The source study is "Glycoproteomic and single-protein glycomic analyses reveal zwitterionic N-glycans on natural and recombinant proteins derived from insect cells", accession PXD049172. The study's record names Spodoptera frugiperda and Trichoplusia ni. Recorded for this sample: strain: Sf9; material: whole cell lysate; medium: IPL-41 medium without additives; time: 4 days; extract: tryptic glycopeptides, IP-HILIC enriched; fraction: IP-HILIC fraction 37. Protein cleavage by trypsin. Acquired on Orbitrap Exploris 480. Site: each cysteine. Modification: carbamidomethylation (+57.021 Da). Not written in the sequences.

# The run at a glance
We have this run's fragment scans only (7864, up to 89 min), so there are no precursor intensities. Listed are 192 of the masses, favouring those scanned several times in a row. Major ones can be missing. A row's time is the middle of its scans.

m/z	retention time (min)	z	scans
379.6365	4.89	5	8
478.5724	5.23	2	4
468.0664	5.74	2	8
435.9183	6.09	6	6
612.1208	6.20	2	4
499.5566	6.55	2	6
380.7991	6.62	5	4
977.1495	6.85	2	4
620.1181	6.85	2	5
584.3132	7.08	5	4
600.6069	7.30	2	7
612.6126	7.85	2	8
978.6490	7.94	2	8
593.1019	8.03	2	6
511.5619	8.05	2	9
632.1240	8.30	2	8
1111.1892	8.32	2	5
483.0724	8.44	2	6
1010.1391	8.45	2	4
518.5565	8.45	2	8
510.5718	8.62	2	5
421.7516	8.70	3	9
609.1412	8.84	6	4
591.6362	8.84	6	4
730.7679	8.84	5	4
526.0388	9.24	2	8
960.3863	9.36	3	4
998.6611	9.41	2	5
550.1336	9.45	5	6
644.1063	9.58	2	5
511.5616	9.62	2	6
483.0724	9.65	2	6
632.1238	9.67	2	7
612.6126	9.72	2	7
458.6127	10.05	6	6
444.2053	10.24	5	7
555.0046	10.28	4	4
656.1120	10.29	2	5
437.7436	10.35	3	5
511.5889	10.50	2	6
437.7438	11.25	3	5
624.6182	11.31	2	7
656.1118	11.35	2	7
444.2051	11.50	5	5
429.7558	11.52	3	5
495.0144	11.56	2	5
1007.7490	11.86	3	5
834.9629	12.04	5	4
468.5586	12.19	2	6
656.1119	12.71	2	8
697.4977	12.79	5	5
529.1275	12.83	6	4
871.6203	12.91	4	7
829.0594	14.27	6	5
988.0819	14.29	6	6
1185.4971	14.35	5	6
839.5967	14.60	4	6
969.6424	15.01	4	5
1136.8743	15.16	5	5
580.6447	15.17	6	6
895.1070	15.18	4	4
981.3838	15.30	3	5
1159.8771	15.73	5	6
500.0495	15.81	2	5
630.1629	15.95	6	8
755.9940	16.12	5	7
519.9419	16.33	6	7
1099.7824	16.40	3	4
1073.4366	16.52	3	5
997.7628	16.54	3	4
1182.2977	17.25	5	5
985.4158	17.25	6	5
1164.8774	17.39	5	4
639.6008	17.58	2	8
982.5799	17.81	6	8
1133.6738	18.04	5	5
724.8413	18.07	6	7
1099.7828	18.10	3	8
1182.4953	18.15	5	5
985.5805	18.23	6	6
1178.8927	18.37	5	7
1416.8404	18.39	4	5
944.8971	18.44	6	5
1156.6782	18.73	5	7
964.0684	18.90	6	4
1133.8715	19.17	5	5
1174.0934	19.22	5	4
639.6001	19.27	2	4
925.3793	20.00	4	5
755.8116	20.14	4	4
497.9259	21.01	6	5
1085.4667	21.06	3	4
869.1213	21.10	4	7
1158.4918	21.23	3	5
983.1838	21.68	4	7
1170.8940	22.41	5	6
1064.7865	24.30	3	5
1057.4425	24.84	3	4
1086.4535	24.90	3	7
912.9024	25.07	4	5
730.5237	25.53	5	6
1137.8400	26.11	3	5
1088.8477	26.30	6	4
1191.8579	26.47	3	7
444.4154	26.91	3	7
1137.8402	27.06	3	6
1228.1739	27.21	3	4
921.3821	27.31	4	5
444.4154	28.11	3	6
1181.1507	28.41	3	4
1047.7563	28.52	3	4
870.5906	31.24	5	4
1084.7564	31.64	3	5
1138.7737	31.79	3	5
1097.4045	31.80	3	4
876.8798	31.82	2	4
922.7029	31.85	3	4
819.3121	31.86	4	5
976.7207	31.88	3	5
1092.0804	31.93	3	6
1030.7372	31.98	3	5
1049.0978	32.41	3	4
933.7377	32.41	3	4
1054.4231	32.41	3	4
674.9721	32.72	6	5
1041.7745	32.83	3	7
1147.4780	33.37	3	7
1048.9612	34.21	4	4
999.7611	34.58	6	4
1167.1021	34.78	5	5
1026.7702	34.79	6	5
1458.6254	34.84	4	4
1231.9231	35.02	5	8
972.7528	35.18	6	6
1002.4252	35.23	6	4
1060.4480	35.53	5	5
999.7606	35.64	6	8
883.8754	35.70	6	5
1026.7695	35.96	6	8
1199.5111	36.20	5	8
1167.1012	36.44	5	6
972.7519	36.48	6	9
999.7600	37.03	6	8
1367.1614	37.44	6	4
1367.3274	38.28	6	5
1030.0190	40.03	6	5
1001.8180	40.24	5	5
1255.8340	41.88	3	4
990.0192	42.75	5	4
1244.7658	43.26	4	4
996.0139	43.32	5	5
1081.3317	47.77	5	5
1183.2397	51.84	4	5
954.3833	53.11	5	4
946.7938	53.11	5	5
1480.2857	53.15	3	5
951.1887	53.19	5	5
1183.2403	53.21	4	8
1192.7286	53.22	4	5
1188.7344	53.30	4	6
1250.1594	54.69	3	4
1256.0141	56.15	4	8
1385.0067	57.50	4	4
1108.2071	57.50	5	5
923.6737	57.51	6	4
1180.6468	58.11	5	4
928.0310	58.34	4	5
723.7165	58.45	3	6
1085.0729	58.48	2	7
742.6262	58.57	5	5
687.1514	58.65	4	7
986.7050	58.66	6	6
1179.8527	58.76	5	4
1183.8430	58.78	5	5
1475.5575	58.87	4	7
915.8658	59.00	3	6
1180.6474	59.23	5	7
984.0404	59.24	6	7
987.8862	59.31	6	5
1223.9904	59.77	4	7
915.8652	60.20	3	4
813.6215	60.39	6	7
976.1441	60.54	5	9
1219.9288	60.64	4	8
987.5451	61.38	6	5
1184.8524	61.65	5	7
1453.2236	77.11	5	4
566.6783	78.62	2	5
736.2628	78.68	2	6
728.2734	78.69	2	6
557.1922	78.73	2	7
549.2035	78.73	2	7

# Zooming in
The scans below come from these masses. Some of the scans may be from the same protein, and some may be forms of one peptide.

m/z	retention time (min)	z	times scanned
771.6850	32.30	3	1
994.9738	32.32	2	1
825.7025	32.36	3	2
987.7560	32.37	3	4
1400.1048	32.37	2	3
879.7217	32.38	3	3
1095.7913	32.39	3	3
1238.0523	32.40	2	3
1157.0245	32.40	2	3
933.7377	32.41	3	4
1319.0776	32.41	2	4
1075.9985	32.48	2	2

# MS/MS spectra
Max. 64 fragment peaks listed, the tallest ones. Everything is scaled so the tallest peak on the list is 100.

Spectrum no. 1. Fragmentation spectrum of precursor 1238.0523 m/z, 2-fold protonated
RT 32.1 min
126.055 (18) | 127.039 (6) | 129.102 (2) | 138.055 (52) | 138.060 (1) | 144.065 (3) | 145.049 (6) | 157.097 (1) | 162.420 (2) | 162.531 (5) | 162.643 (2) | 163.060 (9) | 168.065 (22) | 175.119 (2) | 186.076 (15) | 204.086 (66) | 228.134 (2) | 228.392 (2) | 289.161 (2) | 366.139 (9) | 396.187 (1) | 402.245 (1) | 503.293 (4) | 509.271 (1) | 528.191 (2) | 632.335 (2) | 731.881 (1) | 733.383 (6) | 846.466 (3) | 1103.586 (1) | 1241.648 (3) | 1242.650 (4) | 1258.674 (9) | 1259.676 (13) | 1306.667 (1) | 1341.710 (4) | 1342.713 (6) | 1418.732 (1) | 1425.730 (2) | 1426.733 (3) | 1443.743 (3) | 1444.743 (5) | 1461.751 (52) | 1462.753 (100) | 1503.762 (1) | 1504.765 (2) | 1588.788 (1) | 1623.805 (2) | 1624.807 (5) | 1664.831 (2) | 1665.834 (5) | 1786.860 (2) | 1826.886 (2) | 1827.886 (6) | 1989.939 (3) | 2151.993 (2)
Best hit: GVAAN(HexNAc2Hex5)LTETLNR (0.90)
Protein: NPC intracellular cholesterol transporter 1 isoform X1 (LOC118272229, A0A9R0DMH8)
Identified fragments:
126.055 (18) ? | 127.039 (6) ? | 129.102 (2) a2 | 138.055 (52) HexNAc fragment | 138.060 (1) ? | 144.065 (3) HexNAc fragment | 145.049 (6) ? | 157.097 (1) b2 | 162.420 (2) ? | 162.531 (5) ? | 162.643 (2) ? | 163.060 (9) ? | 168.065 (22) HexNAc-2H2O | 175.119 (2) y1 | 186.076 (15) HexNAc-H2O | 204.086 (66) HexNAc | 228.134 (2) b3 | 228.392 (2) ? | 289.161 (2) y2 | 366.139 (9) HexHexNAc | 396.187 (1) b5-NH3 | 402.245 (1) y3 | 503.293 (4) y4 | 509.271 (1) b6-NH3 | 528.191 (2) Hex2HexNAc | 632.335 (2) y5 | 731.881 (1) ? | 733.383 (6) y6 | 846.466 (3) y7 | 1103.586 (1) ? | 1241.648 (3) ? | 1242.650 (4) ? | 1258.674 (9) Y0 | 1259.676 (13) Y0 iso1 | 1306.667 (1) ? | 1341.710 (4) ? | 1342.713 (6) ? | 1418.732 (1) ? | 1425.730 (2) ? | 1426.733 (3) ? | 1443.743 (3) ? | 1444.743 (5) ? | 1461.751 (52) Y1 | 1462.753 (100) ? | 1503.762 (1) ? | 1504.765 (2) ? | 1588.788 (1) ? | 1623.805 (2) ? | 1624.807 (5) ? | 1664.831 (2) Y2 | 1665.834 (5) ? | 1786.860 (2) ? | 1826.886 (2) Y3 | 1827.886 (6) ? | 1989.939 (3) ? | 2151.993 (2) ?

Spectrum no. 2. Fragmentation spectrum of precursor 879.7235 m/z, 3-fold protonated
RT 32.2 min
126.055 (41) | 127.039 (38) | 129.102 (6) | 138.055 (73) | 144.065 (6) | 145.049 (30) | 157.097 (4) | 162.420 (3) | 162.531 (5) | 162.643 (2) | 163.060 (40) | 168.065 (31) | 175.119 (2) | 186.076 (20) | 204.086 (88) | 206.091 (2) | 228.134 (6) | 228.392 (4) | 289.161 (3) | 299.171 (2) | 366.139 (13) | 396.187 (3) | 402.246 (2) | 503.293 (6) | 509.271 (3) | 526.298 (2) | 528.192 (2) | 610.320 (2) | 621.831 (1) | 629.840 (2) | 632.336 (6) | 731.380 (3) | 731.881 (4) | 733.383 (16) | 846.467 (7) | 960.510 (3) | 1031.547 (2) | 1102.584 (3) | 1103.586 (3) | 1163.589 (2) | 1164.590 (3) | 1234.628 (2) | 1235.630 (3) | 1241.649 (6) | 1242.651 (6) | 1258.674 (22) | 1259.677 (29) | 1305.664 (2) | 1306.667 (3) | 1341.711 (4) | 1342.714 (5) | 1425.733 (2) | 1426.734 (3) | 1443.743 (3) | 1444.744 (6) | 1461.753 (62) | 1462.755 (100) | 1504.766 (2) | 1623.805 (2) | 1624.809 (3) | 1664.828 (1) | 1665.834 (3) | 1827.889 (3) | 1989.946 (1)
Best hit: GVAAN(HexNAc2Hex6)LTETLNR (0.90)
Protein: NPC intracellular cholesterol transporter 1 isoform X1 (LOC118272229, A0A9R0DMH8)
Identified fragments:
126.055 (41) ? | 127.039 (38) ? | 129.102 (6) a2 | 138.055 (73) HexNAc fragment | 144.065 (6) HexNAc fragment | 145.049 (30) ? | 157.097 (4) b2 | 162.420 (3) ? | 162.531 (5) ? | 162.643 (2) ? | 163.060 (40) ? | 168.065 (31) HexNAc-2H2O | 175.119 (2) y1 | 186.076 (20) HexNAc-H2O | 204.086 (88) HexNAc | 206.091 (2) ? | 228.134 (6) b3 | 228.392 (4) ? | 289.161 (3) y2 | 299.171 (2) b4 | 366.139 (13) HexHexNAc | 396.187 (3) b5-NH3 | 402.246 (2) y3 | 503.293 (6) y4 | 509.271 (3) b6-NH3 | 526.298 (2) b6 | 528.192 (2) Hex2HexNAc | 610.320 (2) b7-NH3 | 621.831 (1) ? | 629.840 (2) Y0++ | 632.336 (6) y5 | 731.380 (3) Y1++ | 731.881 (4) Y1++ iso1 | 733.383 (16) y6 | 846.467 (7) y7 | 960.510 (3) y8 | 1031.547 (2) y9 | 1102.584 (3) y10 | 1103.586 (3) y10 iso1 | 1163.589 (2) ? | 1164.590 (3) ? | 1234.628 (2) ? | 1235.630 (3) ? | 1241.649 (6) ? | 1242.651 (6) ? | 1258.674 (22) Y0 | 1259.677 (29) Y0 iso1 | 1305.664 (2) ? | 1306.667 (3) ? | 1341.711 (4) ? | 1342.714 (5) ? | 1425.733 (2) ? | 1426.734 (3) ? | 1443.743 (3) ? | 1444.744 (6) ? | 1461.753 (62) Y1 | 1462.755 (100) Y1 iso1 | 1504.766 (2) ? | 1623.805 (2) ? | 1624.809 (3) ? | 1664.828 (1) Y2 | 1665.834 (3) ? | 1827.889 (3) ? | 1989.946 (1) ?

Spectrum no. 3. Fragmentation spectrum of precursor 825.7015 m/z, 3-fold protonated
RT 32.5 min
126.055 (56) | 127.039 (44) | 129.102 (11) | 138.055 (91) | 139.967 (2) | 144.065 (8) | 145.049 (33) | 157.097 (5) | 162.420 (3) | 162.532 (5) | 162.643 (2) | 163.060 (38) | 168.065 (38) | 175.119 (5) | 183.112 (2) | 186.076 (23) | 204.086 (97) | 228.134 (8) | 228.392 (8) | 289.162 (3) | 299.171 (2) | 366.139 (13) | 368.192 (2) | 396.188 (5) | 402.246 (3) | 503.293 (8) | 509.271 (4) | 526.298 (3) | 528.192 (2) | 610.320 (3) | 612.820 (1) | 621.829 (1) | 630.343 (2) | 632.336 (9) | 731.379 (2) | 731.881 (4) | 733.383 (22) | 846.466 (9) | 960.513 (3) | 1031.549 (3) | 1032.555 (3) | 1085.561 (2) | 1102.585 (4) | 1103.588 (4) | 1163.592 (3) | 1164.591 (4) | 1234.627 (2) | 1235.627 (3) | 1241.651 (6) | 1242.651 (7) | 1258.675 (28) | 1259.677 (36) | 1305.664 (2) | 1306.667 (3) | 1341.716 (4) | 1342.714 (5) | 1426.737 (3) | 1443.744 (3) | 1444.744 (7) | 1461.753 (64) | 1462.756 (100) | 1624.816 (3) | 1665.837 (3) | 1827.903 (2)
Best hit: GVAAN(HexNAc2Hex5)LTETLNR (0.90)
Protein: NPC intracellular cholesterol transporter 1 isoform X1 (LOC118272229, A0A9R0DMH8)
Identified fragments:
126.055 (56) ? | 127.039 (44) ? | 129.102 (11) a2 | 138.055 (91) HexNAc fragment | 139.967 (2) ? | 144.065 (8) HexNAc fragment | 145.049 (33) ? | 157.097 (5) b2 | 162.420 (3) ? | 162.532 (5) ? | 162.643 (2) ? | 163.060 (38) ? | 168.065 (38) HexNAc-2H2O | 175.119 (5) y1 | 183.112 (2) ? | 186.076 (23) HexNAc-H2O | 204.086 (97) HexNAc | 228.134 (8) b3 | 228.392 (8) ? | 289.162 (3) y2 | 299.171 (2) b4 | 366.139 (13) HexHexNAc | 368.192 (2) ? | 396.188 (5) b5-NH3 | 402.246 (3) y3 | 503.293 (8) y4 | 509.271 (4) b6-NH3 | 526.298 (3) b6 | 528.192 (2) Hex2HexNAc | 610.320 (3) b7-NH3 | 612.820 (1) ? | 621.829 (1) ? | 630.343 (2) ? | 632.336 (9) y5 | 731.379 (2) Y1++ | 731.881 (4) ? | 733.383 (22) y6 | 846.466 (9) y7 | 960.513 (3) y8 | 1031.549 (3) y9 | 1032.555 (3) y9 iso1 | 1085.561 (2) y10-NH3 | 1102.585 (4) y10 | 1103.588 (4) y10 iso1 | 1163.592 (3) ? | 1164.591 (4) ? | 1234.627 (2) ? | 1235.627 (3) ? | 1241.651 (6) ? | 1242.651 (7) ? | 1258.675 (28) Y0 | 1259.677 (36) Y0 iso1 | 1305.664 (2) ? | 1306.667 (3) ? | 1341.716 (4) ? | 1342.714 (5) ? | 1426.737 (3) ? | 1443.744 (3) ? | 1444.744 (7) ? | 1461.753 (64) Y1 | 1462.756 (100) Y1 iso1 | 1624.816 (3) ? | 1665.837 (3) ? | 1827.903 (2) ?

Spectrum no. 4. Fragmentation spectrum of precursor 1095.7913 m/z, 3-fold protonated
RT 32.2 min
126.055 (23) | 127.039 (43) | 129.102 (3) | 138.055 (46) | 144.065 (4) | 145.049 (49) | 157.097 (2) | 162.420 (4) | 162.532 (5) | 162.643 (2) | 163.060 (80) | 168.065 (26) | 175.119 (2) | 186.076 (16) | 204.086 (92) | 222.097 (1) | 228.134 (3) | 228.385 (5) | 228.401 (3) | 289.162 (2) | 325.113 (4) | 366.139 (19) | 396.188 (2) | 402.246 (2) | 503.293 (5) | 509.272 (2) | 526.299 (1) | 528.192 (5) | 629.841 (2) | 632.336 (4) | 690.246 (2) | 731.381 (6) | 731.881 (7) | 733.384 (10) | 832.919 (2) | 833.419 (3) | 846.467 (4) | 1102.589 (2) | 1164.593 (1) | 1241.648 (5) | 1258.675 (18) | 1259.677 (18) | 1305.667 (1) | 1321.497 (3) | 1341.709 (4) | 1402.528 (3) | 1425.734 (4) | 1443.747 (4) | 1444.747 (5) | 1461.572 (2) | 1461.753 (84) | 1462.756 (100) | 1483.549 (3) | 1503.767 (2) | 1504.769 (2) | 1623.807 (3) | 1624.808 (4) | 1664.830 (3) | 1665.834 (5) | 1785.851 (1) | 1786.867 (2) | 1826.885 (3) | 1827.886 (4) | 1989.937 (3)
Best hit: GVAAN(HexNAc2Hex10)LTETLNR (0.90)
Protein: NPC intracellular cholesterol transporter 1 isoform X1 (LOC118272229, A0A9R0DMH8)
Identified fragments:
126.055 (23) ? | 127.039 (43) ? | 129.102 (3) a2 | 138.055 (46) HexNAc fragment | 144.065 (4) HexNAc fragment | 145.049 (49) ? | 157.097 (2) b2 | 162.420 (4) ? | 162.532 (5) ? | 162.643 (2) ? | 163.060 (80) ? | 168.065 (26) HexNAc-2H2O | 175.119 (2) y1 | 186.076 (16) HexNAc-H2O | 204.086 (92) HexNAc | 222.097 (1) ? | 228.134 (3) b3 | 228.385 (5) ? | 228.401 (3) ? | 289.162 (2) y2 | 325.113 (4) ? | 366.139 (19) HexHexNAc | 396.188 (2) b5-NH3 | 402.246 (2) y3 | 503.293 (5) y4 | 509.272 (2) b6-NH3 | 526.299 (1) b6 | 528.192 (5) Hex2HexNAc | 629.841 (2) Y0++ | 632.336 (4) y5 | 690.246 (2) ? | 731.381 (6) Y1++ | 731.881 (7) Y1++ iso1 | 733.384 (10) y6 | 832.919 (2) Y2++ | 833.419 (3) Y2++ iso1 | 846.467 (4) y7 | 1102.589 (2) y10 | 1164.593 (1) ? | 1241.648 (5) ? | 1258.675 (18) Y0 | 1259.677 (18) Y0 iso1 | 1305.667 (1) ? | 1321.497 (3) ? | 1341.709 (4) ? | 1402.528 (3) ? | 1425.734 (4) ? | 1443.747 (4) ? | 1444.747 (5) ? | 1461.572 (2) ? | 1461.753 (84) Y1 | 1462.756 (100) Y1 iso1 | 1483.549 (3) ? | 1503.767 (2) ? | 1504.769 (2) ? | 1623.807 (3) ? | 1624.808 (4) ? | 1664.830 (3) Y2 | 1665.834 (5) Y2 iso1 | 1785.851 (1) ? | 1786.867 (2) ? | 1826.885 (3) Y3 | 1827.886 (4) Y3 iso1 | 1989.937 (3) ?

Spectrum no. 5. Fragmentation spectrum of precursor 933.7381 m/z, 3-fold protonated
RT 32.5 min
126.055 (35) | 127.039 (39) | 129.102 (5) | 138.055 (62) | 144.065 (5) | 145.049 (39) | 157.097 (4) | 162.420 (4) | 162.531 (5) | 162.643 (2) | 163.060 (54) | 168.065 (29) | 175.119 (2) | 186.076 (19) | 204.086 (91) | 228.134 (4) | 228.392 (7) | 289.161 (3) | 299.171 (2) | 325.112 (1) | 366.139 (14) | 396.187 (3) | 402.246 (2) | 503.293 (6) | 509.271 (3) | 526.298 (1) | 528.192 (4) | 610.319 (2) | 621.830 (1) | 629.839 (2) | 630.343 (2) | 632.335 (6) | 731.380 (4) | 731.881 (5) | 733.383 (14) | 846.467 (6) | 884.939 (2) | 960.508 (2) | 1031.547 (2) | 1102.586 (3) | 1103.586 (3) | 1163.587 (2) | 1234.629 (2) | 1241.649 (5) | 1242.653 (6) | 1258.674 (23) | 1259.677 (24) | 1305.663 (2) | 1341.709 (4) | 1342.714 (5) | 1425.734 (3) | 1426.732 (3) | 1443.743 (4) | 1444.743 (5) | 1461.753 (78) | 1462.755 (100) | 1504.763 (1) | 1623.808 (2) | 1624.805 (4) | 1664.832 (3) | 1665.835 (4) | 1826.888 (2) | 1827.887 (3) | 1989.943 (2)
Best hit: GVAAN(HexNAc2Hex7)LTETLNR (0.90)
Protein: NPC intracellular cholesterol transporter 1 isoform X1 (LOC118272229, A0A9R0DMH8)
Identified fragments:
126.055 (35) ? | 127.039 (39) ? | 129.102 (5) a2 | 138.055 (62) HexNAc fragment | 144.065 (5) HexNAc fragment | 145.049 (39) ? | 157.097 (4) b2 | 162.420 (4) ? | 162.531 (5) ? | 162.643 (2) ? | 163.060 (54) ? | 168.065 (29) HexNAc-2H2O | 175.119 (2) y1 | 186.076 (19) HexNAc-H2O | 204.086 (91) HexNAc | 228.134 (4) b3 | 228.392 (7) ? | 289.161 (3) y2 | 299.171 (2) b4 | 325.112 (1) ? | 366.139 (14) HexHexNAc | 396.187 (3) b5-NH3 | 402.246 (2) y3 | 503.293 (6) y4 | 509.271 (3) b6-NH3 | 526.298 (1) b6 | 528.192 (4) Hex2HexNAc | 610.319 (2) b7-NH3 | 621.830 (1) ? | 629.839 (2) Y0++ | 630.343 (2) Y0++ iso1 | 632.335 (6) y5 | 731.380 (4) Y1++ | 731.881 (5) Y1++ iso1 | 733.383 (14) y6 | 846.467 (6) y7 | 884.939 (2) ? | 960.508 (2) y8 | 1031.547 (2) y9 | 1102.586 (3) y10 | 1103.586 (3) y10 iso1 | 1163.587 (2) ? | 1234.629 (2) ? | 1241.649 (5) ? | 1242.653 (6) ? | 1258.674 (23) Y0 | 1259.677 (24) Y0 iso1 | 1305.663 (2) ? | 1341.709 (4) ? | 1342.714 (5) ? | 1425.734 (3) ? | 1426.732 (3) ? | 1443.743 (4) ? | 1444.743 (5) ? | 1461.753 (78) Y1 | 1462.755 (100) Y1 iso1 | 1504.763 (1) ? | 1623.808 (2) ? | 1624.805 (4) ? | 1664.832 (3) Y2 | 1665.835 (4) Y2 iso1 | 1826.888 (2) Y3 | 1827.887 (3) Y3 iso1 | 1989.943 (2) ?

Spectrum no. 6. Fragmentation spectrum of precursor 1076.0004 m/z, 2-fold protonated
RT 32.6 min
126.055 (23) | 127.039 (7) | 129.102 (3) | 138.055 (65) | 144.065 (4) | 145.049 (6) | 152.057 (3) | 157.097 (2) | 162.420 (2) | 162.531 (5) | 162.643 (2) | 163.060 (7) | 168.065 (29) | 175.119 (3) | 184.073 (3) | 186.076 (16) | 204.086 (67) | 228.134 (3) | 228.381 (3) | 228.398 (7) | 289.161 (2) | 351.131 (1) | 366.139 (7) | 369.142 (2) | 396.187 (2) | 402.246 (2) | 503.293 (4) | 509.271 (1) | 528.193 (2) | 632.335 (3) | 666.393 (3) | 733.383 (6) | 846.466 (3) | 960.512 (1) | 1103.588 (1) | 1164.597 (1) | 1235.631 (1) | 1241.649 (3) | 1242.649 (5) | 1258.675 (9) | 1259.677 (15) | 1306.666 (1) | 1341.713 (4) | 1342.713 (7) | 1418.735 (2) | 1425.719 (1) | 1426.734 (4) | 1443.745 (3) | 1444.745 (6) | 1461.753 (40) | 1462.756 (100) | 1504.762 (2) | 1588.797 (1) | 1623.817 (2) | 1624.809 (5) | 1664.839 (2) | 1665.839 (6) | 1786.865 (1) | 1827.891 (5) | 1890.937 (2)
Best hit: GVAAN(HexNAc2Hex3)LTETLNR (0.90)
Protein: NPC intracellular cholesterol transporter 1 isoform X1 (LOC118272229, A0A9R0DMH8)
Identified fragments:
126.055 (23) ? | 127.039 (7) ? | 129.102 (3) a2 | 138.055 (65) HexNAc fragment | 144.065 (4) HexNAc fragment | 145.049 (6) ? | 152.057 (3) ? | 157.097 (2) b2 | 162.420 (2) ? | 162.531 (5) ? | 162.643 (2) ? | 163.060 (7) ? | 168.065 (29) HexNAc-2H2O | 175.119 (3) y1 | 184.073 (3) ? | 186.076 (16) HexNAc-H2O | 204.086 (67) HexNAc | 228.134 (3) b3 | 228.381 (3) ? | 228.398 (7) ? | 289.161 (2) y2 | 351.131 (1) ? | 366.139 (7) HexHexNAc | 369.142 (2) ? | 396.187 (2) b5-NH3 | 402.246 (2) y3 | 503.293 (4) y4 | 509.271 (1) b6-NH3 | 528.193 (2) Hex2HexNAc | 632.335 (3) y5 | 666.393 (3) ? | 733.383 (6) y6 | 846.466 (3) y7 | 960.512 (1) y8 | 1103.588 (1) ? | 1164.597 (1) ? | 1235.631 (1) ? | 1241.649 (3) ? | 1242.649 (5) ? | 1258.675 (9) Y0 | 1259.677 (15) ? | 1306.666 (1) ? | 1341.713 (4) ? | 1342.713 (7) ? | 1418.735 (2) ? | 1425.719 (1) ? | 1426.734 (4) ? | 1443.745 (3) ? | 1444.745 (6) ? | 1461.753 (40) Y1 | 1462.756 (100) ? | 1504.762 (2) ? | 1588.797 (1) ? | 1623.817 (2) ? | 1624.809 (5) ? | 1664.839 (2) Y2 | 1665.839 (6) ? | 1786.865 (1) ? | 1827.891 (5) ? | 1890.937 (2) ?

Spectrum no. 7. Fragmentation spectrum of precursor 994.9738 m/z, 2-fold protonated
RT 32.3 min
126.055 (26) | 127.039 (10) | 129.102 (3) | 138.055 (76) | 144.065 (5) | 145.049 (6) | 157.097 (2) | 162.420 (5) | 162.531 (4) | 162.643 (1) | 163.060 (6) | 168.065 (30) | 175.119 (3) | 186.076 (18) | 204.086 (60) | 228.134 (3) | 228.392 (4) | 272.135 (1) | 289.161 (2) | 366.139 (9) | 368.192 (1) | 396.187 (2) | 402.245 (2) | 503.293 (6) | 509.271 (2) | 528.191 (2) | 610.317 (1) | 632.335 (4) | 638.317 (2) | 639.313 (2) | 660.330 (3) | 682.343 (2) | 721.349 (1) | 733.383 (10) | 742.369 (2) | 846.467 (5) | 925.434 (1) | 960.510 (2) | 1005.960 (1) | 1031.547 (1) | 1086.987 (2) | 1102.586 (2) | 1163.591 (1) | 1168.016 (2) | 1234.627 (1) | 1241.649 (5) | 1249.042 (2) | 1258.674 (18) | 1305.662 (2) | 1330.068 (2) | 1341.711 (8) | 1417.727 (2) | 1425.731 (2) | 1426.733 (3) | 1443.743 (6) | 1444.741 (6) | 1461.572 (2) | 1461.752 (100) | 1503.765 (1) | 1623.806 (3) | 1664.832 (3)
Best hit: GVAAN(HexNAc2Hex2)LTETLNR (0.90)
Protein: NPC intracellular cholesterol transporter 1 isoform X1 (LOC118272229, A0A9R0DMH8)
Identified fragments:
126.055 (26) ? | 127.039 (10) ? | 129.102 (3) a2 | 138.055 (76) HexNAc fragment | 144.065 (5) HexNAc fragment | 145.049 (6) ? | 157.097 (2) b2 | 162.420 (5) ? | 162.531 (4) ? | 162.643 (1) ? | 163.060 (6) ? | 168.065 (30) HexNAc-2H2O | 175.119 (3) y1 | 186.076 (18) HexNAc-H2O | 204.086 (60) HexNAc | 228.134 (3) b3 | 228.392 (4) ? | 272.135 (1) y2-NH3 | 289.161 (2) y2 | 366.139 (9) HexHexNAc | 368.192 (1) ? | 396.187 (2) b5-NH3 | 402.245 (2) y3 | 503.293 (6) y4 | 509.271 (2) b6-NH3 | 528.191 (2) Hex2HexNAc | 610.317 (1) b7-NH3 | 632.335 (4) y5 | 638.317 (2) ? | 639.313 (2) ? | 660.330 (3) ? | 682.343 (2) ? | 721.349 (1) ? | 733.383 (10) y6 | 742.369 (2) ? | 846.467 (5) y7 | 925.434 (1) ? | 960.510 (2) y8 | 1005.960 (1) ? | 1031.547 (1) y9 | 1086.987 (2) ? | 1102.586 (2) y10 | 1163.591 (1) ? | 1168.016 (2) ? | 1234.627 (1) ? | 1241.649 (5) ? | 1249.042 (2) ? | 1258.674 (18) Y0 | 1305.662 (2) ? | 1330.068 (2) ? | 1341.711 (8) ? | 1417.727 (2) ? | 1425.731 (2) ? | 1426.733 (3) ? | 1443.743 (6) ? | 1444.741 (6) ? | 1461.572 (2) ? | 1461.752 (100) Y1 | 1503.765 (1) ? | 1623.806 (3) ? | 1664.832 (3) Y2

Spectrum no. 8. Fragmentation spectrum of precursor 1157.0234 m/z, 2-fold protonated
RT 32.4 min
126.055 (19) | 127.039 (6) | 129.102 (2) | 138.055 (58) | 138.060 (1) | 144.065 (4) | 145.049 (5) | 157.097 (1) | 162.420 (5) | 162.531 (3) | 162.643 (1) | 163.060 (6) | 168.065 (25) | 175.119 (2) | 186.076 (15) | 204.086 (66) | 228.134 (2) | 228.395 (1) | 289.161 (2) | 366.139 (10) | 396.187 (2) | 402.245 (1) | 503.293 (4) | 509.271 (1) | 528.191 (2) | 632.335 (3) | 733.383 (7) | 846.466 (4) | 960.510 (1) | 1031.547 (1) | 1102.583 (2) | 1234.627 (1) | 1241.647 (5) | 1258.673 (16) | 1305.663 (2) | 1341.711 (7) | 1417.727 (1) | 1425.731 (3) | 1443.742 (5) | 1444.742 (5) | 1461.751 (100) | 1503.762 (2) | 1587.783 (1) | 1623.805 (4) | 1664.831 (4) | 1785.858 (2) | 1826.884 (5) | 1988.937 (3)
Best hit: GVAAN(HexNAc2Hex4)LTETLNR (0.90)
Protein: NPC intracellular cholesterol transporter 1 isoform X1 (LOC118272229, A0A9R0DMH8)
Identified fragments:
126.055 (19) ? | 127.039 (6) ? | 129.102 (2) a2 | 138.055 (58) HexNAc fragment | 138.060 (1) ? | 144.065 (4) HexNAc fragment | 145.049 (5) ? | 157.097 (1) b2 | 162.420 (5) ? | 162.531 (3) ? | 162.643 (1) ? | 163.060 (6) ? | 168.065 (25) HexNAc-2H2O | 175.119 (2) y1 | 186.076 (15) HexNAc-H2O | 204.086 (66) HexNAc | 228.134 (2) b3 | 228.395 (1) ? | 289.161 (2) y2 | 366.139 (10) HexHexNAc | 396.187 (2) b5-NH3 | 402.245 (1) y3 | 503.293 (4) y4 | 509.271 (1) b6-NH3 | 528.191 (2) Hex2HexNAc | 632.335 (3) y5 | 733.383 (7) y6 | 846.466 (4) y7 | 960.510 (1) y8 | 1031.547 (1) y9 | 1102.583 (2) y10 | 1234.627 (1) ? | 1241.647 (5) ? | 1258.673 (16) Y0 | 1305.663 (2) ? | 1341.711 (7) ? | 1417.727 (1) ? | 1425.731 (3) ? | 1443.742 (5) ? | 1444.742 (5) ? | 1461.751 (100) Y1 | 1503.762 (2) ? | 1587.783 (1) ? | 1623.805 (4) ? | 1664.831 (4) Y2 | 1785.858 (2) ? | 1826.884 (5) Y3 | 1988.937 (3) Y4

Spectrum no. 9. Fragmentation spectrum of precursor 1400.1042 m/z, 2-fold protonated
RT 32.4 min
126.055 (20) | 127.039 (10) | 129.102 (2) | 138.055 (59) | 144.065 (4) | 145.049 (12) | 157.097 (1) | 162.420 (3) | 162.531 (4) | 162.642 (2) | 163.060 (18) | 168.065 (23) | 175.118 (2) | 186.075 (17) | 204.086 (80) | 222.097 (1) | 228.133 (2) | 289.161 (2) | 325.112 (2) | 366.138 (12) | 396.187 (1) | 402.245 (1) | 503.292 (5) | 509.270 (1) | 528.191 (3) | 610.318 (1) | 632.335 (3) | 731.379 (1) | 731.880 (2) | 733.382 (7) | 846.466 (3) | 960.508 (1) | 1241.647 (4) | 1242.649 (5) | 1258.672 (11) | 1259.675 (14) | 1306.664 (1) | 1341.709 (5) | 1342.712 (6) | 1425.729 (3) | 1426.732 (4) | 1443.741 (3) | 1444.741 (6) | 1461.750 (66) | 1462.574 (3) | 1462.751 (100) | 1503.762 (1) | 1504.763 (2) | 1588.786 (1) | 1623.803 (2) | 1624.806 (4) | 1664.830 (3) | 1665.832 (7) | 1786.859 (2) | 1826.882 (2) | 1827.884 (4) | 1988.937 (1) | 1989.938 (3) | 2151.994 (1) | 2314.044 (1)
Best hit: GVAAN(HexNAc2Hex7)LTETLNR (0.90)
Protein: NPC intracellular cholesterol transporter 1 isoform X1 (LOC118272229, A0A9R0DMH8)
Identified fragments:
126.055 (20) ? | 127.039 (10) ? | 129.102 (2) a2 | 138.055 (59) HexNAc fragment | 144.065 (4) HexNAc fragment | 145.049 (12) ? | 157.097 (1) b2 | 162.420 (3) ? | 162.531 (4) ? | 162.642 (2) ? | 163.060 (18) ? | 168.065 (23) HexNAc-2H2O | 175.118 (2) y1 | 186.075 (17) HexNAc-H2O | 204.086 (80) HexNAc | 222.097 (1) ? | 228.133 (2) b3 | 289.161 (2) y2 | 325.112 (2) ? | 366.138 (12) HexHexNAc | 396.187 (1) b5-NH3 | 402.245 (1) y3 | 503.292 (5) y4 | 509.270 (1) b6-NH3 | 528.191 (3) Hex2HexNAc | 610.318 (1) b7-NH3 | 632.335 (3) y5 | 731.379 (1) Y1++ | 731.880 (2) Y1++ iso1 | 733.382 (7) y6 | 846.466 (3) y7 | 960.508 (1) y8 | 1241.647 (4) ? | 1242.649 (5) ? | 1258.672 (11) Y0 | 1259.675 (14) Y0 iso1 | 1306.664 (1) ? | 1341.709 (5) ? | 1342.712 (6) ? | 1425.729 (3) ? | 1426.732 (4) ? | 1443.741 (3) ? | 1444.741 (6) ? | 1461.750 (66) Y1 | 1462.574 (3) ? | 1462.751 (100) Y1 iso1 | 1503.762 (1) ? | 1504.763 (2) ? | 1588.786 (1) ? | 1623.803 (2) ? | 1624.806 (4) ? | 1664.830 (3) Y2 | 1665.832 (7) Y2 iso1 | 1786.859 (2) ? | 1826.882 (2) Y3 | 1827.884 (4) ? | 1988.937 (1) Y4 | 1989.938 (3) ? | 2151.994 (1) ? | 2314.044 (1) ?

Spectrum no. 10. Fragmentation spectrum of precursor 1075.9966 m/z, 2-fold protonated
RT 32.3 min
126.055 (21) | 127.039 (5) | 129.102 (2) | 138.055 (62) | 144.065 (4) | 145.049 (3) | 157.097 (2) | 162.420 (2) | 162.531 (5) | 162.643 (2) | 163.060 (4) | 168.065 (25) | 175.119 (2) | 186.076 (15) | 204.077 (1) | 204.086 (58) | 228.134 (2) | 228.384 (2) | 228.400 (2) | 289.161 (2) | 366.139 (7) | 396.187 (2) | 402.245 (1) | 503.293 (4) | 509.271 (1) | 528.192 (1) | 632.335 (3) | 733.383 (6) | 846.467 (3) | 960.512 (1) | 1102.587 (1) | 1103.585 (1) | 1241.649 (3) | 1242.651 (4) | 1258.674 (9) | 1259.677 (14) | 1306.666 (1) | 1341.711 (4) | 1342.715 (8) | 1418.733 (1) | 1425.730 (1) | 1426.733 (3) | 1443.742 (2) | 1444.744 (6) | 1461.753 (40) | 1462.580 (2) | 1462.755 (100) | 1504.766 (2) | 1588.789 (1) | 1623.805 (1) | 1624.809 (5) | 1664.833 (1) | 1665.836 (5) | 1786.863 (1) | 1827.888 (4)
Best hit: GVAAN(HexNAc2Hex3)LTETLNR (0.90)
Protein: NPC intracellular cholesterol transporter 1 isoform X1 (LOC118272229, A0A9R0DMH8)
Identified fragments:
126.055 (21) ? | 127.039 (5) ? | 129.102 (2) a2 | 138.055 (62) HexNAc fragment | 144.065 (4) HexNAc fragment | 145.049 (3) ? | 157.097 (2) b2 | 162.420 (2) ? | 162.531 (5) ? | 162.643 (2) ? | 163.060 (4) ? | 168.065 (25) HexNAc-2H2O | 175.119 (2) y1 | 186.076 (15) HexNAc-H2O | 204.077 (1) ? | 204.086 (58) HexNAc | 228.134 (2) b3 | 228.384 (2) ? | 228.400 (2) ? | 289.161 (2) y2 | 366.139 (7) HexHexNAc | 396.187 (2) b5-NH3 | 402.245 (1) y3 | 503.293 (4) y4 | 509.271 (1) b6-NH3 | 528.192 (1) Hex2HexNAc | 632.335 (3) y5 | 733.383 (6) y6 | 846.467 (3) y7 | 960.512 (1) y8 | 1102.587 (1) y10 | 1103.585 (1) y10 iso1 | 1241.649 (3) ? | 1242.651 (4) ? | 1258.674 (9) Y0 | 1259.677 (14) ? | 1306.666 (1) ? | 1341.711 (4) ? | 1342.715 (8) ? | 1418.733 (1) ? | 1425.730 (1) ? | 1426.733 (3) ? | 1443.742 (2) ? | 1444.744 (6) ? | 1461.753 (40) Y1 | 1462.580 (2) ? | 1462.755 (100) ? | 1504.766 (2) ? | 1588.789 (1) ? | 1623.805 (1) ? | 1624.809 (5) ? | 1664.833 (1) Y2 | 1665.836 (5) ? | 1786.863 (1) ? | 1827.888 (4) ?

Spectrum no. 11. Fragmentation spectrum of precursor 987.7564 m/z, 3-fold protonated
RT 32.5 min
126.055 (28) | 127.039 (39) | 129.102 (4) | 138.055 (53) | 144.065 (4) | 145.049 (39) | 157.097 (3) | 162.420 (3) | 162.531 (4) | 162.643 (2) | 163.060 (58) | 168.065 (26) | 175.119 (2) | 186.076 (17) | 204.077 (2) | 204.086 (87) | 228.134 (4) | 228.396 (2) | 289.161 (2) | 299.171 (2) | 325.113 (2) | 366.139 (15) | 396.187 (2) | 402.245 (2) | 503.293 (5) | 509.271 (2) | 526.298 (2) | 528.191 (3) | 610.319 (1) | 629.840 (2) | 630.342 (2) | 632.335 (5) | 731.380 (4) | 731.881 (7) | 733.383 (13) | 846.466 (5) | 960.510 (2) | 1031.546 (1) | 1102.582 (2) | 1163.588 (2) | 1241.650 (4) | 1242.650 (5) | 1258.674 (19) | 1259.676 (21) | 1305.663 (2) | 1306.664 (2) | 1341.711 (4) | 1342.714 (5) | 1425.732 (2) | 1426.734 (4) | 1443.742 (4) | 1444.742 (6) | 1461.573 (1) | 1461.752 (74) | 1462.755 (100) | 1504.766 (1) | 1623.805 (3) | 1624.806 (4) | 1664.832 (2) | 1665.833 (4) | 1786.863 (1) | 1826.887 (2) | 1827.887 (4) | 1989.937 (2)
Best hit: GVAAN(HexNAc2Hex8)LTETLNR (0.90)
Protein: NPC intracellular cholesterol transporter 1 isoform X1 (LOC118272229, A0A9R0DMH8)
Identified fragments:
126.055 (28) ? | 127.039 (39) ? | 129.102 (4) a2 | 138.055 (53) HexNAc fragment | 144.065 (4) HexNAc fragment | 145.049 (39) ? | 157.097 (3) b2 | 162.420 (3) ? | 162.531 (4) ? | 162.643 (2) ? | 163.060 (58) ? | 168.065 (26) HexNAc-2H2O | 175.119 (2) y1 | 186.076 (17) HexNAc-H2O | 204.077 (2) ? | 204.086 (87) HexNAc | 228.134 (4) b3 | 228.396 (2) ? | 289.161 (2) y2 | 299.171 (2) b4 | 325.113 (2) ? | 366.139 (15) HexHexNAc | 396.187 (2) b5-NH3 | 402.245 (2) y3 | 503.293 (5) y4 | 509.271 (2) b6-NH3 | 526.298 (2) b6 | 528.191 (3) Hex2HexNAc | 610.319 (1) b7-NH3 | 629.840 (2) Y0++ | 630.342 (2) Y0++ iso1 | 632.335 (5) y5 | 731.380 (4) Y1++ | 731.881 (7) Y1++ iso1 | 733.383 (13) y6 | 846.466 (5) y7 | 960.510 (2) y8 | 1031.546 (1) y9 | 1102.582 (2) y10 | 1163.588 (2) ? | 1241.650 (4) ? | 1242.650 (5) ? | 1258.674 (19) Y0 | 1259.676 (21) Y0 iso1 | 1305.663 (2) ? | 1306.664 (2) ? | 1341.711 (4) ? | 1342.714 (5) ? | 1425.732 (2) ? | 1426.734 (4) ? | 1443.742 (4) ? | 1444.742 (6) ? | 1461.573 (1) ? | 1461.752 (74) Y1 | 1462.755 (100) Y1 iso1 | 1504.766 (1) ? | 1623.805 (3) ? | 1624.806 (4) ? | 1664.832 (2) Y2 | 1665.833 (4) Y2 iso1 | 1786.863 (1) ? | 1826.887 (2) Y3 | 1827.887 (4) ? | 1989.937 (2) ?

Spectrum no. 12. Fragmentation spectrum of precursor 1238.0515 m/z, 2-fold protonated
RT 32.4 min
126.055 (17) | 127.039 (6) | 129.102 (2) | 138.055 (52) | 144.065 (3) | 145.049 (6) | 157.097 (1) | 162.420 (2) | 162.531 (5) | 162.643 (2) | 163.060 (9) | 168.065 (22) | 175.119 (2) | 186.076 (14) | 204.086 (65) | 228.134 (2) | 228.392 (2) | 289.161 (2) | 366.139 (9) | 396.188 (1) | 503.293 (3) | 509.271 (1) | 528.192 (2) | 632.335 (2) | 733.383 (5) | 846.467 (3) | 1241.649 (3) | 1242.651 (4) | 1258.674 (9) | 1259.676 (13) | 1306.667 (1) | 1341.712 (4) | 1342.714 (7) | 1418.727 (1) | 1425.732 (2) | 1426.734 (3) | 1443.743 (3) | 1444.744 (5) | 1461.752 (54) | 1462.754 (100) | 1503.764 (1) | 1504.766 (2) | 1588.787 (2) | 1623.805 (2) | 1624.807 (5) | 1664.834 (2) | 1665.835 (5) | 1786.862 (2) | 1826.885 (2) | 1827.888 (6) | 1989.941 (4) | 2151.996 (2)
Best hit: GVAAN(HexNAc2Hex5)LTETLNR (0.90)
Protein: NPC intracellular cholesterol transporter 1 isoform X1 (LOC118272229, A0A9R0DMH8)
Identified fragments:
126.055 (17) ? | 127.039 (6) ? | 129.102 (2) a2 | 138.055 (52) HexNAc fragment | 144.065 (3) HexNAc fragment | 145.049 (6) ? | 157.097 (1) b2 | 162.420 (2) ? | 162.531 (5) ? | 162.643 (2) ? | 163.060 (9) ? | 168.065 (22) HexNAc-2H2O | 175.119 (2) y1 | 186.076 (14) HexNAc-H2O | 204.086 (65) HexNAc | 228.134 (2) b3 | 228.392 (2) ? | 289.161 (2) y2 | 366.139 (9) HexHexNAc | 396.188 (1) b5-NH3 | 503.293 (3) y4 | 509.271 (1) b6-NH3 | 528.192 (2) Hex2HexNAc | 632.335 (2) y5 | 733.383 (5) y6 | 846.467 (3) y7 | 1241.649 (3) ? | 1242.651 (4) ? | 1258.674 (9) Y0 | 1259.676 (13) Y0 iso1 | 1306.667 (1) ? | 1341.712 (4) ? | 1342.714 (7) ? | 1418.727 (1) ? | 1425.732 (2) ? | 1426.734 (3) ? | 1443.743 (3) ? | 1444.744 (5) ? | 1461.752 (54) Y1 | 1462.754 (100) ? | 1503.764 (1) ? | 1504.766 (2) ? | 1588.787 (2) ? | 1623.805 (2) ? | 1624.807 (5) ? | 1664.834 (2) Y2 | 1665.835 (5) ? | 1786.862 (2) ? | 1826.885 (2) Y3 | 1827.888 (6) ? | 1989.941 (4) ? | 2151.996 (2) ?

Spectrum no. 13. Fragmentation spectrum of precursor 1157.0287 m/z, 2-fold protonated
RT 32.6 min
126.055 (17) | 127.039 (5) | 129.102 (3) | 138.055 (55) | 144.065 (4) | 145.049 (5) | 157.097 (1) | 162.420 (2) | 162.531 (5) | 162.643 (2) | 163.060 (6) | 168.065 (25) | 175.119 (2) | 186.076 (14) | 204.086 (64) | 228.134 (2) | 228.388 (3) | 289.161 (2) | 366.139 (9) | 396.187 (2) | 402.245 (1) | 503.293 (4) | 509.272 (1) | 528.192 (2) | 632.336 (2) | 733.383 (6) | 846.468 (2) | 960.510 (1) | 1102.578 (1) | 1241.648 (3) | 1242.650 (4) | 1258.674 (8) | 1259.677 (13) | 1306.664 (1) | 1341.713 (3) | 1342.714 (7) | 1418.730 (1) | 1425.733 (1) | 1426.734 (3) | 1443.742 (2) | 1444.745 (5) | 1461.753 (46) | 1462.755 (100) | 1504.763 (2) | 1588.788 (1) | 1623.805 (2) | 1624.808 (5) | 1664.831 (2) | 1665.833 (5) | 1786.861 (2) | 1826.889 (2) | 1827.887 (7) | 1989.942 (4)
Best hit: GVAAN(HexNAc2Hex4)LTETLNR (0.90)
Protein: NPC intracellular cholesterol transporter 1 isoform X1 (LOC118272229, A0A9R0DMH8)
Identified fragments:
126.055 (17) ? | 127.039 (5) ? | 129.102 (3) a2 | 138.055 (55) HexNAc fragment | 144.065 (4) HexNAc fragment | 145.049 (5) ? | 157.097 (1) b2 | 162.420 (2) ? | 162.531 (5) ? | 162.643 (2) ? | 163.060 (6) ? | 168.065 (25) HexNAc-2H2O | 175.119 (2) y1 | 186.076 (14) HexNAc-H2O | 204.086 (64) HexNAc | 228.134 (2) b3 | 228.388 (3) ? | 289.161 (2) y2 | 366.139 (9) HexHexNAc | 396.187 (2) b5-NH3 | 402.245 (1) y3 | 503.293 (4) y4 | 509.272 (1) b6-NH3 | 528.192 (2) Hex2HexNAc | 632.336 (2) y5 | 733.383 (6) y6 | 846.468 (2) y7 | 960.510 (1) y8 | 1102.578 (1) y10 | 1241.648 (3) ? | 1242.650 (4) ? | 1258.674 (8) Y0 | 1259.677 (13) ? | 1306.664 (1) ? | 1341.713 (3) ? | 1342.714 (7) ? | 1418.730 (1) ? | 1425.733 (1) ? | 1426.734 (3) ? | 1443.742 (2) ? | 1444.745 (5) ? | 1461.753 (46) Y1 | 1462.755 (100) ? | 1504.763 (2) ? | 1588.788 (1) ? | 1623.805 (2) ? | 1624.808 (5) ? | 1664.831 (2) Y2 | 1665.833 (5) ? | 1786.861 (2) ? | 1826.889 (2) Y3 | 1827.887 (7) ? | 1989.942 (4) ?

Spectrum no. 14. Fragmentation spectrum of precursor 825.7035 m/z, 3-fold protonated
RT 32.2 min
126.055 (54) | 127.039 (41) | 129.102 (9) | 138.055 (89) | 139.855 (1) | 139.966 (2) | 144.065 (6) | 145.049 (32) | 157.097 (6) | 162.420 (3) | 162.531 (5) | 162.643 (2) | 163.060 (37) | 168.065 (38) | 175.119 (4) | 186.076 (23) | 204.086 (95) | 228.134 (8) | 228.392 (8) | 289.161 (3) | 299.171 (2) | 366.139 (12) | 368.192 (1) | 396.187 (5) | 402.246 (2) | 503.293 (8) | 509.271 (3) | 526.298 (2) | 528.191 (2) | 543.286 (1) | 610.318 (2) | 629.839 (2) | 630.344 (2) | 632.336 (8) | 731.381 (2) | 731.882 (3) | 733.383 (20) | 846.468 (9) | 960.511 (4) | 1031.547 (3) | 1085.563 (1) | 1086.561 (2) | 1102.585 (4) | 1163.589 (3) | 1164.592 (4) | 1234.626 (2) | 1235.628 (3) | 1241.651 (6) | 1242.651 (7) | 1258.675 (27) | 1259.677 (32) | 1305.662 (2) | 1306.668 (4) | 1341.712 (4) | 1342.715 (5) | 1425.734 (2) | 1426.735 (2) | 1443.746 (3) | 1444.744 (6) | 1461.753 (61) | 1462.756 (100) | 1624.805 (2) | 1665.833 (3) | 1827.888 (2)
Best hit: GVAAN(HexNAc2Hex5)LTETLNR (0.90)
Protein: NPC intracellular cholesterol transporter 1 isoform X1 (LOC118272229, A0A9R0DMH8)
Identified fragments:
126.055 (54) ? | 127.039 (41) ? | 129.102 (9) a2 | 138.055 (89) HexNAc fragment | 139.855 (1) ? | 139.966 (2) ? | 144.065 (6) HexNAc fragment | 145.049 (32) ? | 157.097 (6) b2 | 162.420 (3) ? | 162.531 (5) ? | 162.643 (2) ? | 163.060 (37) ? | 168.065 (38) HexNAc-2H2O | 175.119 (4) y1 | 186.076 (23) HexNAc-H2O | 204.086 (95) HexNAc | 228.134 (8) b3 | 228.392 (8) ? | 289.161 (3) y2 | 299.171 (2) b4 | 366.139 (12) HexHexNAc | 368.192 (1) ? | 396.187 (5) b5-NH3 | 402.246 (2) y3 | 503.293 (8) y4 | 509.271 (3) b6-NH3 | 526.298 (2) b6 | 528.191 (2) Hex2HexNAc | 543.286 (1) y10-NH3++ | 610.318 (2) b7-NH3 | 629.839 (2) Y0++ | 630.344 (2) Y0++ iso1 | 632.336 (8) y5 | 731.381 (2) Y1++ | 731.882 (3) Y1++ iso1 | 733.383 (20) y6 | 846.468 (9) y7 | 960.511 (4) y8 | 1031.547 (3) y9 | 1085.563 (1) y10-NH3 | 1086.561 (2) y10-NH3 iso1 | 1102.585 (4) y10 | 1163.589 (3) ? | 1164.592 (4) ? | 1234.626 (2) ? | 1235.628 (3) ? | 1241.651 (6) ? | 1242.651 (7) ? | 1258.675 (27) Y0 | 1259.677 (32) Y0 iso1 | 1305.662 (2) ? | 1306.668 (4) ? | 1341.712 (4) ? | 1342.715 (5) ? | 1425.734 (2) ? | 1426.735 (2) ? | 1443.746 (3) ? | 1444.744 (6) ? | 1461.753 (61) Y1 | 1462.756 (100) Y1 iso1 | 1624.805 (2) ? | 1665.833 (3) ? | 1827.888 (2) ?

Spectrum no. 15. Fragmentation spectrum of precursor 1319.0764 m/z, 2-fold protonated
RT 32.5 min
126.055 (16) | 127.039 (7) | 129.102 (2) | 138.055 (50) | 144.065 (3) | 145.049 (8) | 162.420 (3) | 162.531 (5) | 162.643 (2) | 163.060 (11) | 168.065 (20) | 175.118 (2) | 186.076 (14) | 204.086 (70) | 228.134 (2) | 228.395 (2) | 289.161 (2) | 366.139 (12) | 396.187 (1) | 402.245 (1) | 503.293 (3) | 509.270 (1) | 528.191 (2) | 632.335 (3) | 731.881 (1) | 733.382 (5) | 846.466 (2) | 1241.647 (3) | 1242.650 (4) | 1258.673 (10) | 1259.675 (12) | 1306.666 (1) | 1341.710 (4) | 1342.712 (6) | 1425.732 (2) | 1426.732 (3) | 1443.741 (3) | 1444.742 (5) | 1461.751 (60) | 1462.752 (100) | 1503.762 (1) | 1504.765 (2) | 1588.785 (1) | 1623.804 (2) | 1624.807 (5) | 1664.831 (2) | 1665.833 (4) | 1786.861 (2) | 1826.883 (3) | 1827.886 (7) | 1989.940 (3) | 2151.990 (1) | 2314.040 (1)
Best hit: GVAAN(HexNAc2Hex6)LTETLNR (0.90)
Protein: NPC intracellular cholesterol transporter 1 isoform X1 (LOC118272229, A0A9R0DMH8)
Identified fragments:
126.055 (16) ? | 127.039 (7) ? | 129.102 (2) a2 | 138.055 (50) HexNAc fragment | 144.065 (3) HexNAc fragment | 145.049 (8) ? | 162.420 (3) ? | 162.531 (5) ? | 162.643 (2) ? | 163.060 (11) ? | 168.065 (20) HexNAc-2H2O | 175.118 (2) y1 | 186.076 (14) HexNAc-H2O | 204.086 (70) HexNAc | 228.134 (2) b3 | 228.395 (2) ? | 289.161 (2) y2 | 366.139 (12) HexHexNAc | 396.187 (1) b5-NH3 | 402.245 (1) y3 | 503.293 (3) y4 | 509.270 (1) b6-NH3 | 528.191 (2) Hex2HexNAc | 632.335 (3) y5 | 731.881 (1) ? | 733.382 (5) y6 | 846.466 (2) y7 | 1241.647 (3) ? | 1242.650 (4) ? | 1258.673 (10) Y0 | 1259.675 (12) Y0 iso1 | 1306.666 (1) ? | 1341.710 (4) ? | 1342.712 (6) ? | 1425.732 (2) ? | 1426.732 (3) ? | 1443.741 (3) ? | 1444.742 (5) ? | 1461.751 (60) Y1 | 1462.752 (100) Y1 iso1 | 1503.762 (1) ? | 1504.765 (2) ? | 1588.785 (1) ? | 1623.804 (2) ? | 1624.807 (5) ? | 1664.831 (2) Y2 | 1665.833 (4) ? | 1786.861 (2) ? | 1826.883 (3) Y3 | 1827.886 (7) ? | 1989.940 (3) ? | 2151.990 (1) ? | 2314.040 (1) ?

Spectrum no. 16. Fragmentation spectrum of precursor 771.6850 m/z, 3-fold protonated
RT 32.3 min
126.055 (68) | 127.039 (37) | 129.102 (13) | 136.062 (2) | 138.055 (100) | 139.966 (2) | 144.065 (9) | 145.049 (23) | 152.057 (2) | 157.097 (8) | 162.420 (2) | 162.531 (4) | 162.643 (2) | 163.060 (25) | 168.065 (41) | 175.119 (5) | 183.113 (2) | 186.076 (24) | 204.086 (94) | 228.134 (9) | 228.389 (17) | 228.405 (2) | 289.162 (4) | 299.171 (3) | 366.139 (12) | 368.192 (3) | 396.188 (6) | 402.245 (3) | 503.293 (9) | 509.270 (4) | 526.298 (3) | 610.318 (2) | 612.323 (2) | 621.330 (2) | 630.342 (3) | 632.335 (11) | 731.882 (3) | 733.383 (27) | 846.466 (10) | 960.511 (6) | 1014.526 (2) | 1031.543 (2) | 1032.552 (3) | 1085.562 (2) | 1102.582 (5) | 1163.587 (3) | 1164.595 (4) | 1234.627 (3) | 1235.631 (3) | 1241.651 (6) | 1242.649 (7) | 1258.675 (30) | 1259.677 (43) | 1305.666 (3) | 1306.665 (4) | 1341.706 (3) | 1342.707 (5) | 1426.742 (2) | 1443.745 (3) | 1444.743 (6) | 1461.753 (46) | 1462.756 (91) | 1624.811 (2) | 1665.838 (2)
Best hit: GVAAN(HexNAc2Hex4)LTETLNR (0.90)
Protein: NPC intracellular cholesterol transporter 1 isoform X1 (LOC118272229, A0A9R0DMH8)
Identified fragments:
126.055 (68) ? | 127.039 (37) ? | 129.102 (13) a2 | 136.062 (2) ? | 138.055 (100) HexNAc fragment | 139.966 (2) ? | 144.065 (9) HexNAc fragment | 145.049 (23) ? | 152.057 (2) ? | 157.097 (8) b2 | 162.420 (2) ? | 162.531 (4) ? | 162.643 (2) ? | 163.060 (25) ? | 168.065 (41) HexNAc-2H2O | 175.119 (5) y1 | 183.113 (2) ? | 186.076 (24) HexNAc-H2O | 204.086 (94) HexNAc | 228.134 (9) b3 | 228.389 (17) ? | 228.405 (2) ? | 289.162 (4) y2 | 299.171 (3) b4 | 366.139 (12) HexHexNAc | 368.192 (3) ? | 396.188 (6) b5-NH3 | 402.245 (3) y3 | 503.293 (9) y4 | 509.270 (4) b6-NH3 | 526.298 (3) b6 | 610.318 (2) b7-NH3 | 612.323 (2) ? | 621.330 (2) ? | 630.342 (3) ? | 632.335 (11) y5 | 731.882 (3) ? | 733.383 (27) y6 | 846.466 (10) y7 | 960.511 (6) y8 | 1014.526 (2) y9-NH3 | 1031.543 (2) y9 | 1032.552 (3) y9 iso1 | 1085.562 (2) y10-NH3 | 1102.582 (5) y10 | 1163.587 (3) ? | 1164.595 (4) ? | 1234.627 (3) ? | 1235.631 (3) ? | 1241.651 (6) ? | 1242.649 (7) ? | 1258.675 (30) Y0 | 1259.677 (43) Y0 iso1 | 1305.666 (3) ? | 1306.665 (4) ? | 1341.706 (3) ? | 1342.707 (5) ? | 1426.742 (2) ? | 1443.745 (3) ? | 1444.743 (6) ? | 1461.753 (46) Y1 | 1462.756 (91) ? | 1624.811 (2) ? | 1665.838 (2) ?

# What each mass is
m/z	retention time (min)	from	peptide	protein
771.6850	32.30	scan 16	GVAAN(HexNAc2Hex4)LTETLNR	NPC intracellular cholesterol transporter 1 isoform X1 (A0A9R0DMH8)
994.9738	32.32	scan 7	GVAAN(HexNAc2Hex2)LTETLNR	NPC intracellular cholesterol transporter 1 isoform X1 (A0A9R0DMH8)
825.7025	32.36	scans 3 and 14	GVAAN(HexNAc2Hex5)LTETLNR	NPC intracellular cholesterol transporter 1 isoform X1 (A0A9R0DMH8)
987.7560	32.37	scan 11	GVAAN(HexNAc2Hex8)LTETLNR	NPC intracellular cholesterol transporter 1 isoform X1 (A0A9R0DMH8)
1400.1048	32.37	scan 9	GVAAN(HexNAc2Hex7)LTETLNR	NPC intracellular cholesterol transporter 1 isoform X1 (A0A9R0DMH8)
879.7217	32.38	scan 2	GVAAN(HexNAc2Hex6)LTETLNR	NPC intracellular cholesterol transporter 1 isoform X1 (A0A9R0DMH8)
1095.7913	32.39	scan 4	GVAAN(HexNAc2Hex10)LTETLNR	NPC intracellular cholesterol transporter 1 isoform X1 (A0A9R0DMH8)
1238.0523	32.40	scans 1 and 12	GVAAN(HexNAc2Hex5)LTETLNR	NPC intracellular cholesterol transporter 1 isoform X1 (A0A9R0DMH8)
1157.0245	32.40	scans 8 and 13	GVAAN(HexNAc2Hex4)LTETLNR	NPC intracellular cholesterol transporter 1 isoform X1 (A0A9R0DMH8)
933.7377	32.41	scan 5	GVAAN(HexNAc2Hex7)LTETLNR	NPC intracellular cholesterol transporter 1 isoform X1 (A0A9R0DMH8)
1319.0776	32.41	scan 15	GVAAN(HexNAc2Hex6)LTETLNR	NPC intracellular cholesterol transporter 1 isoform X1 (A0A9R0DMH8)
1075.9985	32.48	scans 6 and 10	GVAAN(HexNAc2Hex3)LTETLNR	NPC intracellular cholesterol transporter 1 isoform X1 (A0A9R0DMH8)